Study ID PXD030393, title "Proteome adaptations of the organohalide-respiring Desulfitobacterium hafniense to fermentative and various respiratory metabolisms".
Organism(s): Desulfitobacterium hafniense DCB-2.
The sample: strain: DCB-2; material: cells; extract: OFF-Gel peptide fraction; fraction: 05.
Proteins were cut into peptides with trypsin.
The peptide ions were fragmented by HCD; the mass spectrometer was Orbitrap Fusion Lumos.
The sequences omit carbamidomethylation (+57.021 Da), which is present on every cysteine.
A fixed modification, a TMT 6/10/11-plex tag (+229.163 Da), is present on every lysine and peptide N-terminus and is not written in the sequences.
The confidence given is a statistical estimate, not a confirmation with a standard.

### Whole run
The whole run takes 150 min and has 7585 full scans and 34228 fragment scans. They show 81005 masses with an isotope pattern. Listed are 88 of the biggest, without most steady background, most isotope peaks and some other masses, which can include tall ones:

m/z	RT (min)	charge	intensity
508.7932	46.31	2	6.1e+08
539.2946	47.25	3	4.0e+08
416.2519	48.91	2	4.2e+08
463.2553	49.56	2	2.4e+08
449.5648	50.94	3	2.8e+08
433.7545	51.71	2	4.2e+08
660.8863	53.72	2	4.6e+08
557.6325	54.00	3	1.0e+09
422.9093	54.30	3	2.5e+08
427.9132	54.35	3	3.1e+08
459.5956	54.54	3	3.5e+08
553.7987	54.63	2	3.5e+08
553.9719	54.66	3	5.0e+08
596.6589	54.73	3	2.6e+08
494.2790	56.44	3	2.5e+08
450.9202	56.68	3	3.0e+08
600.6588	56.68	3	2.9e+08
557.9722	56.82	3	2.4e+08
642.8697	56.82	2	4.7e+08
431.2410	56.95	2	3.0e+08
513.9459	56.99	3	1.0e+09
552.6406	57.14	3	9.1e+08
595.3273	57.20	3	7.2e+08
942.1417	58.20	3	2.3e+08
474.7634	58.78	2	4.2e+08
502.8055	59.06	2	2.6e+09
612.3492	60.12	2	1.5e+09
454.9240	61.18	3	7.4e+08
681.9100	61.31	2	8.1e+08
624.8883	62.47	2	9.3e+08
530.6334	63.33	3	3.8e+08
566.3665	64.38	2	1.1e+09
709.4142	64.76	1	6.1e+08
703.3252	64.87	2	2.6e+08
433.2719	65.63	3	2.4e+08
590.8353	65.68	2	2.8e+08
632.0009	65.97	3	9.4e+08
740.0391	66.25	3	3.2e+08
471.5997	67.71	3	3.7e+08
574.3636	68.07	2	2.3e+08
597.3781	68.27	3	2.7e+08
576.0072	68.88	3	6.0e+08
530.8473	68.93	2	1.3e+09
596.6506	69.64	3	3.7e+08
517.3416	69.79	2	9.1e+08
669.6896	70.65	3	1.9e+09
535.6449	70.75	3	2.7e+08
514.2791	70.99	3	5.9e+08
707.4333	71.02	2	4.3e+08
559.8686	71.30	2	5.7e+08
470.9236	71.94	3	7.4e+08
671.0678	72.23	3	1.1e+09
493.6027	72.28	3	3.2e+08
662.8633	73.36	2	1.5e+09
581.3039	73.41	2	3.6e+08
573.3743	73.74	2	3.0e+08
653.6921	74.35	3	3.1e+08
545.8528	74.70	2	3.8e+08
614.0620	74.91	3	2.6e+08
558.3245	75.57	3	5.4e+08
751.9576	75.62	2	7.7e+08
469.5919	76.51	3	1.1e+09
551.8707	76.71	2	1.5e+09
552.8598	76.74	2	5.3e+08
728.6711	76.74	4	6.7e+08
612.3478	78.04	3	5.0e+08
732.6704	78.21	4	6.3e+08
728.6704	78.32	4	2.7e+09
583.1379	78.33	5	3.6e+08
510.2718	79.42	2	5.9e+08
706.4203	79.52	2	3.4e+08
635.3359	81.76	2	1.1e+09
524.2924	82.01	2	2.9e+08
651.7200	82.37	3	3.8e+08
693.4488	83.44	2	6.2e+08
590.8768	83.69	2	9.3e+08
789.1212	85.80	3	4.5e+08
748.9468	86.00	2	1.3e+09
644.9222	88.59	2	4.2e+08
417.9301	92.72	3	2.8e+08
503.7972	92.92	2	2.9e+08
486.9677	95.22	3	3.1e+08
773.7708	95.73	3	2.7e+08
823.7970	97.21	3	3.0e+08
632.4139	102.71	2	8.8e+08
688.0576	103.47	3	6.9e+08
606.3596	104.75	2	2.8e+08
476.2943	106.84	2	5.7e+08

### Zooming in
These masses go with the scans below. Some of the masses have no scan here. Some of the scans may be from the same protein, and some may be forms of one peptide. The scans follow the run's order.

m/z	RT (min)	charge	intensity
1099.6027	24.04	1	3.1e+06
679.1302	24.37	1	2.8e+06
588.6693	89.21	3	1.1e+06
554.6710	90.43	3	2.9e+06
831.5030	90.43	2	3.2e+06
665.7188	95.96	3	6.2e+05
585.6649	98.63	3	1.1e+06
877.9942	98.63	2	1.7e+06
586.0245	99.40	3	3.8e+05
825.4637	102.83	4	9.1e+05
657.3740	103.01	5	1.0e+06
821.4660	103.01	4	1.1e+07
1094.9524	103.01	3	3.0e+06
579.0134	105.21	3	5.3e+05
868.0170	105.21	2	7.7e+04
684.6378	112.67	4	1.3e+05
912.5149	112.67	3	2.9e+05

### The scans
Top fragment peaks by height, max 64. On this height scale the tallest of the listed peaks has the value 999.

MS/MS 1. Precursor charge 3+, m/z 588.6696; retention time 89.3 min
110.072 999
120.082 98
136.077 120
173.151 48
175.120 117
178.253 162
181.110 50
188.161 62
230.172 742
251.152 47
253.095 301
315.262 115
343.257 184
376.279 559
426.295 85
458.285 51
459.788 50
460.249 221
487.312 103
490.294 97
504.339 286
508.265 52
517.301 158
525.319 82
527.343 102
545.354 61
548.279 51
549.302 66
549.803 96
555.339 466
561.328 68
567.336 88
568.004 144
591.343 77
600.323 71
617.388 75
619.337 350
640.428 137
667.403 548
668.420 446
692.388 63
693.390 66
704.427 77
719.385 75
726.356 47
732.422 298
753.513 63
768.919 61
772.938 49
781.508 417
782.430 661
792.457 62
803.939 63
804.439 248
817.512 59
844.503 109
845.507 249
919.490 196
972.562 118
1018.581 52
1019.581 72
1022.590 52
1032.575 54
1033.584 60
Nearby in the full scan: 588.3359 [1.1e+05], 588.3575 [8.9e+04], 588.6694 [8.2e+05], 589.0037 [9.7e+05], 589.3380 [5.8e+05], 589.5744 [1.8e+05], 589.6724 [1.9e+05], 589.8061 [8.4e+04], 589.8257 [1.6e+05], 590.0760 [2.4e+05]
Interpretation: LM(ox)EILHDYQK, very strong, 99%
From: Peptidase M24 (Dhaf_3419, B8FPK5)
What each peak is: imm(H) 110.07, imm(Y) 136.08, whole tag 230.17, int LH 251.15, int HD 253.10, a1+ 315.26, b1+ 343.26, y1+ 376.28, b2-CH4SO+ 426.30, y5++ 460.25, y2-NH3+ 487.31, b2+ 490.29, y2+ 504.34, b7++ 549.30, b3-CH4SO+ 555.34, p-CH4SO+++ 567.34, a3+ 591.34, b3+ 619.34, y3+ 667.40, b4-CH4SO+ 668.42, a4+ 704.43, b4+ 732.42, b5-CH4SO+ 781.51, y4+ 782.43, a5+ 817.51, b5+ 845.51, y5+ 919.49, y6+ 1032.58, y6+ iso1 1033.58

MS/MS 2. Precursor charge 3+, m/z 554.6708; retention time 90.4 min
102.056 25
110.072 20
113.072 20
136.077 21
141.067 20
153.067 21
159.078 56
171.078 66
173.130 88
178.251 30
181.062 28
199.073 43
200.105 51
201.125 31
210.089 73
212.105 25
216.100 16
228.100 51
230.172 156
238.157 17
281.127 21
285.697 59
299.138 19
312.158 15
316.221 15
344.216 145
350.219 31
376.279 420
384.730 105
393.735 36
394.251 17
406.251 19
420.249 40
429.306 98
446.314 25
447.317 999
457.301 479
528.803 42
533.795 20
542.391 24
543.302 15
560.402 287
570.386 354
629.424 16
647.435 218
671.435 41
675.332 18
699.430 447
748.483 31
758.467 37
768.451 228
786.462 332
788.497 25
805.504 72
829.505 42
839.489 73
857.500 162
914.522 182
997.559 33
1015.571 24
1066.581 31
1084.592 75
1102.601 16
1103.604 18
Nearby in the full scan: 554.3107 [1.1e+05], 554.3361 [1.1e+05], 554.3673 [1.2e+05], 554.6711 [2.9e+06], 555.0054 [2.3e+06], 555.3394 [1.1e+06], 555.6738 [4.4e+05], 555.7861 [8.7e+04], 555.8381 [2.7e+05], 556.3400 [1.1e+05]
Interpretation: NILESAGTSLAK, very strong, 99%
From: Endoribonuclease L-PSP (Dhaf_1323, B8G261)
What each peak is: imm(E) 102.06, int SA-H2O 141.07, int SA 159.08, int SL-CO 173.13, int SL 201.13, int SAG 216.10, whole tag 230.17, a1+ 316.22, b1+ 344.22, y1+ 376.28, y6-H2O++ 394.25, a2+ 429.31, y2+ 447.32, b2+ 457.30, a3+ 542.39, y3+ 560.40, b3+ 570.39, y4-H2O+ 629.42, y4+ 647.44, a4+ 671.44, b4+ 699.43, y5+ 748.48, a5+ 758.47, b5-H2O+ 768.45, b5+ 786.46, y6+ 805.50, a6+ 829.51, b6-H2O+ 839.49, b6+ 857.50, b7+ 914.52, b8-H2O+ 997.56, b8+ 1015.57, b9-H2O+ 1084.59, b9+ 1102.60, b9+ iso1 1103.60

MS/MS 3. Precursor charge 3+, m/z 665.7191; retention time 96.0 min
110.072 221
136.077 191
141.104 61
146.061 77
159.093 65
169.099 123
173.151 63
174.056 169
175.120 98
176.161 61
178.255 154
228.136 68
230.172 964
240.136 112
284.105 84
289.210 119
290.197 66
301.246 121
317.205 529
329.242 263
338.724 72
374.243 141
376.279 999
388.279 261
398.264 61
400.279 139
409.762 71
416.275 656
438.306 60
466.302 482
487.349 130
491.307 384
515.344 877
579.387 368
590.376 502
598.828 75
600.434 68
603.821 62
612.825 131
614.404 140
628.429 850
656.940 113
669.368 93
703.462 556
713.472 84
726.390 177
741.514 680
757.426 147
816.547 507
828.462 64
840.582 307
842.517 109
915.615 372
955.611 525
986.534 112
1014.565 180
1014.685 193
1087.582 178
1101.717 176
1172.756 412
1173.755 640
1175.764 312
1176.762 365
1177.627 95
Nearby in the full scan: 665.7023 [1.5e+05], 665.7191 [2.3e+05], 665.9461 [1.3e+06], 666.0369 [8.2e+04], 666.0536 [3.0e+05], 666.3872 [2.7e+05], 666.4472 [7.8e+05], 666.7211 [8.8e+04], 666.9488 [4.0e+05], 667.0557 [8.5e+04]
Interpretation: VHLPAAYGDEVVINLR, very strong, 99%
From: Trigger factor domain protein (Dhaf_0724, B8FW02)
What each peak is: imm(H) 110.07, imm(Y) 136.08, y1+ 175.12, whole tag 230.17, b3++ 290.20, a1+ 301.25, b1+ 329.24, b4++ 338.72, b5++ 374.24, b6++ 409.76, a2+ 438.31, b2+ 466.30, b3+ 579.39, y5+ 614.40, y6+ 713.47, y7+ 842.52, y9+ 1014.57, y10+ 1177.63
Another precursor seems to contribute: SVVLLVDK [z=2] - y1+ 376.28, b2+ 416.28, y2+ 491.31, b3+ 515.34, y3+ 590.38, b4+ 628.43, y4+ 703.46, b5+ 741.51, y5+ 816.55, b6+ 840.58, y6+ 915.62, b7+ 955.61, y7+ 1014.69

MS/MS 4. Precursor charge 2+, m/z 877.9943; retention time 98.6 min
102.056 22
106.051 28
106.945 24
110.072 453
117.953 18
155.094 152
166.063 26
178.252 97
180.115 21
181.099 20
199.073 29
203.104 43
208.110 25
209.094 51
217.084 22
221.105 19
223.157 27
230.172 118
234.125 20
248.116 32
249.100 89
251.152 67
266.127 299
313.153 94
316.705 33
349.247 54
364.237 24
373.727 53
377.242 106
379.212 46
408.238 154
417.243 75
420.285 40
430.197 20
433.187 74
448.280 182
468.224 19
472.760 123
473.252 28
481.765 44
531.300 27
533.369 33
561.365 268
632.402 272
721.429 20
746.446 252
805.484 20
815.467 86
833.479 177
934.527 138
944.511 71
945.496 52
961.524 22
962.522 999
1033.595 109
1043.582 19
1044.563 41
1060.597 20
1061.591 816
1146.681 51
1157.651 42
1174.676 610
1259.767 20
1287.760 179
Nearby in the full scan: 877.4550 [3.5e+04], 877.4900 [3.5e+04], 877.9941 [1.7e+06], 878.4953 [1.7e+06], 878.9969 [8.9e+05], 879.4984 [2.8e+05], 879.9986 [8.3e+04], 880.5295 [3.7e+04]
Interpretation: FALANSEVLIHQPS, very strong, 99%
From: ATP-dependent Clp protease proteolytic subunit 1 (clpP1, Q250C6)
What each peak is: imm(E) 102.06, y1+ 106.05, imm(H) 110.07, int SE-H2O 199.07, y2+ 203.10, int SE 217.08, int IH-CO 223.16, whole tag 230.17, int IH 251.15, int HQ 266.13, y3-H2O+ 313.15, a1+ 349.25, int LIH 364.24, b1+ 377.24, int IHQ 379.21, a2+ 420.29, int NSEV 430.20, b2+ 448.28, y4+ 468.22, a3+ 533.37, b3+ 561.37, b4+ 632.40, b5+ 746.45, a6+ 805.48, b6-H2O+ 815.47, b6+ 833.48, a7+ 934.53, b7-H2O+ 944.51, b7-NH3+ 945.50, b7+ 962.52, a8+ 1033.60, b8-H2O+ 1043.58, b8-NH3+ 1044.56, b8+ 1061.59, a9+ 1146.68, b9-NH3+ 1157.65, b9+ 1174.68, a10+ 1259.77, b10+ 1287.76

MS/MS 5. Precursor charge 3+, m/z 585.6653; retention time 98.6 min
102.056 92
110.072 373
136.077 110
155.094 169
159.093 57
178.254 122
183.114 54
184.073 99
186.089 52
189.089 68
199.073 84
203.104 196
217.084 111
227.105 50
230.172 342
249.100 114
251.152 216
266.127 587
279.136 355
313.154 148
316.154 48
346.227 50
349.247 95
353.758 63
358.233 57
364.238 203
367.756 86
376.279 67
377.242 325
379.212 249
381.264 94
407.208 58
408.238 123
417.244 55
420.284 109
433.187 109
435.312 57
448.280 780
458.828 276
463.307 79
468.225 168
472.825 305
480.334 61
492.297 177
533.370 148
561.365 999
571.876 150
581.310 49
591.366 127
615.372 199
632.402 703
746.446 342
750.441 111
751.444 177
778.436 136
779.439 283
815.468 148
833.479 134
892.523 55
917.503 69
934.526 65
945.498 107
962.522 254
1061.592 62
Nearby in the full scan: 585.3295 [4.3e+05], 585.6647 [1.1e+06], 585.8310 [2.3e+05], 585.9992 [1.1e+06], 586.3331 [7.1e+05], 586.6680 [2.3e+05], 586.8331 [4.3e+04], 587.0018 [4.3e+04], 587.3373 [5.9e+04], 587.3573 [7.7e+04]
The same neutral mass as scan 4, at another charge and at about the same time. Shared peaks include scan 4's b3+, b4+, b5+, b6+, b7+, b8+, y2+ and y4+.
Interpretation: FALANSEVLIHQPS, very strong, 99%
From: ATP-dependent Clp protease proteolytic subunit 1 (clpP1, Q250C6)
What each peak is: imm(E) 102.06, imm(H) 110.07, int AN 186.09, int SE-CO 189.09, int SE-H2O 199.07, y2+ 203.10, int SE 217.08, whole tag 230.17, int IH 251.15, int HQ 266.13, y3-H2O+ 313.15, int SEV 316.15, a1+ 349.25, int LIH 364.24, b1+ 377.24, int IHQ 379.21, a2+ 420.28, b2+ 448.28, int VLIH 463.31, y4+ 468.23, int LIHQ 492.30, a3+ 533.37, b3+ 561.37, y5+ 581.31, b4+ 632.40, b5+ 746.45, b6-H2O+ 815.47, b6+ 833.48, a7+ 934.53, b7-NH3+ 945.50, b7+ 962.52, b8+ 1061.59

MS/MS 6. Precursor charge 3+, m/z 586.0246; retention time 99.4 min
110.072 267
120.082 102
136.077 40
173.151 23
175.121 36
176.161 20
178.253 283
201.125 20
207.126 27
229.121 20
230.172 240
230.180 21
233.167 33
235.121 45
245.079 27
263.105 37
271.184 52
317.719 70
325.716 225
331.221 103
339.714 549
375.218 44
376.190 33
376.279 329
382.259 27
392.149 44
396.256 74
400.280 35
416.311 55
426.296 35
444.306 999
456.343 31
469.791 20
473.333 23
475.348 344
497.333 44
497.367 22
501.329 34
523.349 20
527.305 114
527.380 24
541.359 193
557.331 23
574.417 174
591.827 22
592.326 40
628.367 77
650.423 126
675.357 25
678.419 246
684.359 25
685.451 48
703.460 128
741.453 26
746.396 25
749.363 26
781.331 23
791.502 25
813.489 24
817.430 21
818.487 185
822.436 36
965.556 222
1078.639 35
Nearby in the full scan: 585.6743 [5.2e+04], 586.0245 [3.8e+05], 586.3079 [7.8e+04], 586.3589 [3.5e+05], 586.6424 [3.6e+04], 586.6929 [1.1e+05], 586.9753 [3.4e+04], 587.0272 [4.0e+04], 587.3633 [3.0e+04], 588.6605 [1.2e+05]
Interpretation: TLPHIFDEVVK, very strong, 99%
From: Peptidase M24 (Dhaf_3419, B8FPK5)
What each peak is: imm(H) 110.07, imm(F) 120.08, int EV-CO 201.13, int PH-CO 207.13, int EV 229.12, whole tag 230.17, int PH 235.12, int DE 245.08, int FD 263.11, b1+ 331.22, b4++ 339.71, int IFD 376.19, y1+ 376.28, int FDE 392.15, b5++ 396.26, a2+ 416.31, b2-H2O+ 426.30, b2+ 444.31, b6++ 469.79, y2+ 475.35, b3-H2O+ 523.35, b7++ 527.31, b3+ 541.36, y3+ 574.42, b8++ 591.83, a4+ 650.42, b4+ 678.42, y4-H2O+ 685.45, y4+ 703.46, b5+ 791.50, y5+ 818.49, y6+ 965.56, y7+ 1078.64

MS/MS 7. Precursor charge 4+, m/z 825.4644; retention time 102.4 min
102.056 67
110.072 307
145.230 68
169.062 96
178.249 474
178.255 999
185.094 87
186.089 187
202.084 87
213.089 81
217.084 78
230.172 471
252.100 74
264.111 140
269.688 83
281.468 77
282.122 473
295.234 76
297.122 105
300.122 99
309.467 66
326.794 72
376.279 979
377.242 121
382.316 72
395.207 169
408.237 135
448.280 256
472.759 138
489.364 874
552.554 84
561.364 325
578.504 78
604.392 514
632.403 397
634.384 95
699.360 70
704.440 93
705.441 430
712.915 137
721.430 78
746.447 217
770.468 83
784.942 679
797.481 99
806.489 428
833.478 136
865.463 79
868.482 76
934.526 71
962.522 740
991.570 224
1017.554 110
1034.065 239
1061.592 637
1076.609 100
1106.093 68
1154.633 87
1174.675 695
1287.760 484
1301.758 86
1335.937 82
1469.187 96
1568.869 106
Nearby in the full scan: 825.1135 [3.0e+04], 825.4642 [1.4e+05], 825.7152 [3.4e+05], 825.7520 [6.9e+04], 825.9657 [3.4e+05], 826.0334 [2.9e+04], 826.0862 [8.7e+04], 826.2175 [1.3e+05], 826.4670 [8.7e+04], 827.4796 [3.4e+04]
Interpretation: FALANSEVLIH(ox)QPSISGGLQGQTTDIK, weak, 40%; FALANSEVLIHQP(ox)SISGGLQGQTTDIK, very weak, 15%
From: ATP-dependent Clp protease proteolytic subunit 1 (clpP1, Q250C6), if the peptide is right
What each peak is (first sequence): imm(E) 102.06, imm(H) 110.07, int PS 185.09, int AN 186.09, int NS 202.08, int SE 217.08, whole tag 230.17, int H(ox)Q 282.12, y1+ 376.28, b1+ 377.24, int IH(ox)Q 395.21, b2+ 448.28, y2+ 489.36, b3+ 561.36, y3+ 604.39, b4+ 632.40, y4+ 705.44, b5+ 746.45, b12++ 784.94, y5+ 806.49, b6+ 833.48, a7+ 934.53, b7+ 962.52, y7+ 991.57, b18++ 1034.07, b8+ 1061.59, b20++ 1154.63, b9+ 1174.68, b10+ 1287.76, b12+ 1568.87

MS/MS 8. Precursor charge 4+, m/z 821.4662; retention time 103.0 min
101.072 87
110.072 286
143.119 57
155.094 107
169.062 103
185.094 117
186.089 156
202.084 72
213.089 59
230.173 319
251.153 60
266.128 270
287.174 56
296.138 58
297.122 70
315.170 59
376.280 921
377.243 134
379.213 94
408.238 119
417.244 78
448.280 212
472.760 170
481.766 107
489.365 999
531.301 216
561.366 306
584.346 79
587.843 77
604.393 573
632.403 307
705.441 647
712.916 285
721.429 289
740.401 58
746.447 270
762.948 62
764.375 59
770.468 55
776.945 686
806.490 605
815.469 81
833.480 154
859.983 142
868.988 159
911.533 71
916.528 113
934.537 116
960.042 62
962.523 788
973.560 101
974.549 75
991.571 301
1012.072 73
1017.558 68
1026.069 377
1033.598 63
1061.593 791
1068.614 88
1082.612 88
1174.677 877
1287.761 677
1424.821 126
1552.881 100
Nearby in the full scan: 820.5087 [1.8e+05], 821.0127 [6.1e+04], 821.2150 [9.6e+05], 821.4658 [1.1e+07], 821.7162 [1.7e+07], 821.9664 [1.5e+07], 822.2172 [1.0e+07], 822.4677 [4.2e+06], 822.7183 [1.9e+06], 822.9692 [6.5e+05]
Against scan 5, this peptide measures about 1527.86 Da heavier. Shared peaks include scan 5's b1+, b2+, b3+, b4+, b5+, b6+, b7+ and b8+.
Interpretation: FALANSEVLIHQPSISGGLQGQTTDIK, very strong, 99%
From: ATP-dependent Clp protease proteolytic subunit 1 (clpP1, Q250C6)
What each peak is: imm(Q) 101.07, imm(H) 110.07, int PS 185.09, int AN 186.09, int NS 202.08, whole tag 230.17, int IH 251.15, int HQ 266.13, int ISGG 315.17, y1+ 376.28, b1+ 377.24, int IHQ 379.21, b2+ 448.28, y2+ 489.37, b3+ 561.37, y3+ 604.39, b4+ 632.40, y4+ 705.44, b11++ 712.92, b5+ 746.45, b12++ 776.95, y5+ 806.49, b6-H2O+ 815.47, b6+ 833.48, b14-H2O++ 859.98, b14++ 868.99, b16-H2O++ 960.04, b7+ 962.52, y7-H2O+ 973.56, y7-NH3+ 974.55, y7+ 991.57, b18-NH3++ 1017.56, b18++ 1026.07, a8+ 1033.60, b8+ 1061.59, b19++ 1082.61, b9+ 1174.68, b10+ 1287.76, b11+ 1424.82, b12+ 1552.88

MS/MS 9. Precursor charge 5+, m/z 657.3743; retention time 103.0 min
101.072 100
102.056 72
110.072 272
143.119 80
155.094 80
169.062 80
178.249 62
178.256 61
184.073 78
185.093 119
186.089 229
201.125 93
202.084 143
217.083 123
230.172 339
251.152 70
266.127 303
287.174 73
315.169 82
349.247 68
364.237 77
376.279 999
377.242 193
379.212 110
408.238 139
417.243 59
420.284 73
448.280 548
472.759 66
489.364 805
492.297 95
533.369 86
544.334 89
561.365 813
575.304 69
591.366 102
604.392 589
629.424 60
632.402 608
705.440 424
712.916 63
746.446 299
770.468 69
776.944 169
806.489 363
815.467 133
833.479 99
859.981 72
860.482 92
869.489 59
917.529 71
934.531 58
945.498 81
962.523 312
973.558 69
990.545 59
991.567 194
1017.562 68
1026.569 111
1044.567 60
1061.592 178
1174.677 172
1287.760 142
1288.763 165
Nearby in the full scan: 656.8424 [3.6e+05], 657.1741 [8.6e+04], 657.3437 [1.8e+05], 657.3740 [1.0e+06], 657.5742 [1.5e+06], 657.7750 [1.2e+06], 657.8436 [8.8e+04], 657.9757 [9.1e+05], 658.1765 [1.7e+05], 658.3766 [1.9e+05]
The same neutral mass as scan 8, at another charge and at about the same time. The peaks in common include scan 8's b11++, b12++, y1+, y2+, y3+, y4+, y5+ and y7+.
Interpretation: FALANSEVLIHQPSISGGLQGQTTDIK, very strong, 99%
From: ATP-dependent Clp protease proteolytic subunit 1 (clpP1, Q250C6)
What each peak is: imm(Q) 101.07, imm(E) 102.06, imm(H) 110.07, int NS-H2O 184.07, int PS 185.09, int AN 186.09, int SI 201.13, int NS 202.08, int SE 217.08, whole tag 230.17, int IH 251.15, int HQ 266.13, int ISGG 315.17, a1+ 349.25, int LIH 364.24, y1+ 376.28, b1+ 377.24, int IHQ 379.21, a2+ 420.28, b2+ 448.28, y2+ 489.36, int LIHQ 492.30, a3+ 533.37, b3+ 561.37, y3+ 604.39, b4+ 632.40, y4+ 705.44, b11++ 712.92, b5+ 746.45, b12++ 776.94, y5+ 806.49, b6-H2O+ 815.47, b6+ 833.48, b14-H2O++ 859.98, b14-NH3++ 860.48, y6-NH3+ 917.53, a7+ 934.53, b7-NH3+ 945.50, b7+ 962.52, y7-H2O+ 973.56, y7+ 991.57, b18-NH3++ 1017.56, b8-NH3+ 1044.57, b8+ 1061.59, b9+ 1174.68, b10+ 1287.76, b10+ iso1 1288.76

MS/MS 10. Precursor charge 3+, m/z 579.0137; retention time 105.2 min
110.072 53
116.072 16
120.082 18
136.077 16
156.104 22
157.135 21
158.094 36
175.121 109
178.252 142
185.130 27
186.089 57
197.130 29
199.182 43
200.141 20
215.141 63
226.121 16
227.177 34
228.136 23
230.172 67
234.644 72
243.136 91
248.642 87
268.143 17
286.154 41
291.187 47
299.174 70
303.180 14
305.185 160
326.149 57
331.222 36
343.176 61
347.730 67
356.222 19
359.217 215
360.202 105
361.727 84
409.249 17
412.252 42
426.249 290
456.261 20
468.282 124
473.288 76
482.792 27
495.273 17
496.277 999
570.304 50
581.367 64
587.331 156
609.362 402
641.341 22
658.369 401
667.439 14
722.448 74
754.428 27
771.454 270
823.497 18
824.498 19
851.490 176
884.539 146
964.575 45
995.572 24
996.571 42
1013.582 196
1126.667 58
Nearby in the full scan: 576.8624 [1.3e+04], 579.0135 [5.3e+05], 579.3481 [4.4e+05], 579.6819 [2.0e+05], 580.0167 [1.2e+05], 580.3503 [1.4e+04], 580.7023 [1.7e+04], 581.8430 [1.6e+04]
Interpretation: EHIIEILANLGQR, very strong, 99%
From: 1-(5-phosphoribosyl)-5-amino-4-imidazole-carboxylate (AIR) carboxylase (Dhaf_2912, B8FYL2)
What each peak is: imm(H) 110.07, int LA-CO 157.14, y1-NH3+ 158.09, y1+ 175.12, int LA 185.13, int AN 186.09, int II-CO 199.18, int NL-CO 200.14, int IE-CO 215.14, int II 227.18, int NL 228.14, whole tag 230.17, int IE 243.14, b2++ 248.64, y2-NH3+ 286.15, int LAN 299.17, y2+ 303.18, b3++ 305.19, a1+ 331.22, y3-NH3+ 343.18, int IIE 356.22, b1+ 359.22, y3+ 360.20, b4++ 361.73, b5++ 426.25, y4-NH3+ 456.26, a2+ 468.28, y4+ 473.29, b6++ 482.79, b2+ 496.28, y5-NH3+ 570.30, a3+ 581.37, y5+ 587.33, b3+ 609.36, y6-NH3+ 641.34, y6+ 658.37, b4+ 722.45, y7-NH3+ 754.43, y7+ 771.45, a5+ 823.50, a5+ iso1 824.50, b5+ 851.49, y8+ 884.54, b6+ 964.58, y9-H2O+ 995.57, y9+ 1013.58, y10+ 1126.67

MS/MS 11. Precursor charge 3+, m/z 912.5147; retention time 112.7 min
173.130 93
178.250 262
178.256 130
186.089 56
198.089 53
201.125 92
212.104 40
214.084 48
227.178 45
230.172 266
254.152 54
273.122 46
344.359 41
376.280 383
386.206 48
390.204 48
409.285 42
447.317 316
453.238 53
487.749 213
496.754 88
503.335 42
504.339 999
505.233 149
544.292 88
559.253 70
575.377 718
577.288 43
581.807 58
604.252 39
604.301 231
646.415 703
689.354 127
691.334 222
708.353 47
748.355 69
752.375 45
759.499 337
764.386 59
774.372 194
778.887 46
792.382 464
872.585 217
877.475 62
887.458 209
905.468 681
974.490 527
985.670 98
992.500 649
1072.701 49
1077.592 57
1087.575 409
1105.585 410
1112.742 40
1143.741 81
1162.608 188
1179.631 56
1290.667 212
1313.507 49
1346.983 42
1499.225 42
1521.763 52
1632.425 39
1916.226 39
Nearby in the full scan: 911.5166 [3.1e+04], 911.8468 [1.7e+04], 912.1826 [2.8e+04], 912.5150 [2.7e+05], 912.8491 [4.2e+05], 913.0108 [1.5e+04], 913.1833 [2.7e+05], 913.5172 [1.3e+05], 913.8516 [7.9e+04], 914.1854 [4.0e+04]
Interpretation: CDVSTISIGQSGSAASLLLAAGAK, very strong, 99%
From: ATP-dependent Clp protease proteolytic subunit 1 (clpP1, Q250C6)
What each peak is: int IS-CO 173.13, int GQ 186.09, int IS 201.13, int LL 227.18, whole tag 230.17, int GQS 273.12, y1+ 376.28, int SIGQ 386.21, b1+ 390.20, y2+ 447.32, y3+ 504.34, b2+ 505.23, y4+ 575.38, b3+ 604.30, y5+ 646.42, b4+ 691.33, y6+ 759.50, a5+ 764.39, b5-H2O+ 774.37, b5+ 792.38, y7+ 872.59, a6+ 877.48, b6-H2O+ 887.46, b6+ 905.47, b7-H2O+ 974.49, y8+ 985.67, b7+ 992.50, y9+ 1072.70, a8+ 1077.59, b8-H2O+ 1087.58, b8+ 1105.59, y10+ 1143.74, b9+ 1162.61, b10+ 1290.67, b13+ 1521.76

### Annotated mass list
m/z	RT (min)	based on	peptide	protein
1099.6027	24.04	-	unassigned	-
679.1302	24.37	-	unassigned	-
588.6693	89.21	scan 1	LM(ox)EILHDYQK	Peptidase M24 (B8FPK5)
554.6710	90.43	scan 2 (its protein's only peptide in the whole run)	NILESAGTSLAK	Endoribonuclease L-PSP (B8G261) (rests on one peptide)
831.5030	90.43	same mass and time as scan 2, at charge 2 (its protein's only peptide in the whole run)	NILESAGTSLAK	Endoribonuclease L-PSP (B8G261) (rests on one peptide)
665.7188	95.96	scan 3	VHLPAAYGDEVVINLR	Trigger factor domain protein (B8FW02)
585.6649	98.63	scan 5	FALANSEVLIHQPS	clpP1
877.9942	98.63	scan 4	FALANSEVLIHQPS	clpP1
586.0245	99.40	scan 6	TLPHIFDEVVK	Peptidase M24 (B8FPK5)
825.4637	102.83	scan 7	FALANSEVLIH(ox)QPSISGGLQGQTTDIK (only a guess)	clpP1, if the peptide is right
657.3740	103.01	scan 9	FALANSEVLIHQPSISGGLQGQTTDIK	clpP1
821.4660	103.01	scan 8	FALANSEVLIHQPSISGGLQGQTTDIK	clpP1
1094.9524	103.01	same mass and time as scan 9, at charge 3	FALANSEVLIHQPSISGGLQGQTTDIK	clpP1
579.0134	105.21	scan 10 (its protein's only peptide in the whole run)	EHIIEILANLGQR	1-(5-phosphoribosyl)-5-amino-4-imidazole-carboxylate (AIR) carboxylase (B8FYL2) (rests on one peptide)
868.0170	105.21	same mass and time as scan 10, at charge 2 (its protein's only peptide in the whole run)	EHIIEILANLGQR	1-(5-phosphoribosyl)-5-amino-4-imidazole-carboxylate (AIR) carboxylase (B8FYL2) (rests on one peptide)
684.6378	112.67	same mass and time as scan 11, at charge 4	CDVSTISIGQSGSAASLLLAAGAK	clpP1
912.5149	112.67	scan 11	CDVSTISIGQSGSAASLLLAAGAK	clpP1

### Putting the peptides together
- Scans 1 and 6: 2 peptides of Peptidase M24 (Dhaf_3419, B8FPK5). These scans cover residues 110-120 and 305-314 of its 392 residues.
- Scans 4, 5, 8, 9 and 11: 3 peptides of ATP-dependent Clp protease proteolytic subunit 1 (clpP1, Q250C6). These scans cover residues 87-110 and 114-140 of its 193 residues. Scan 7 may belong here too.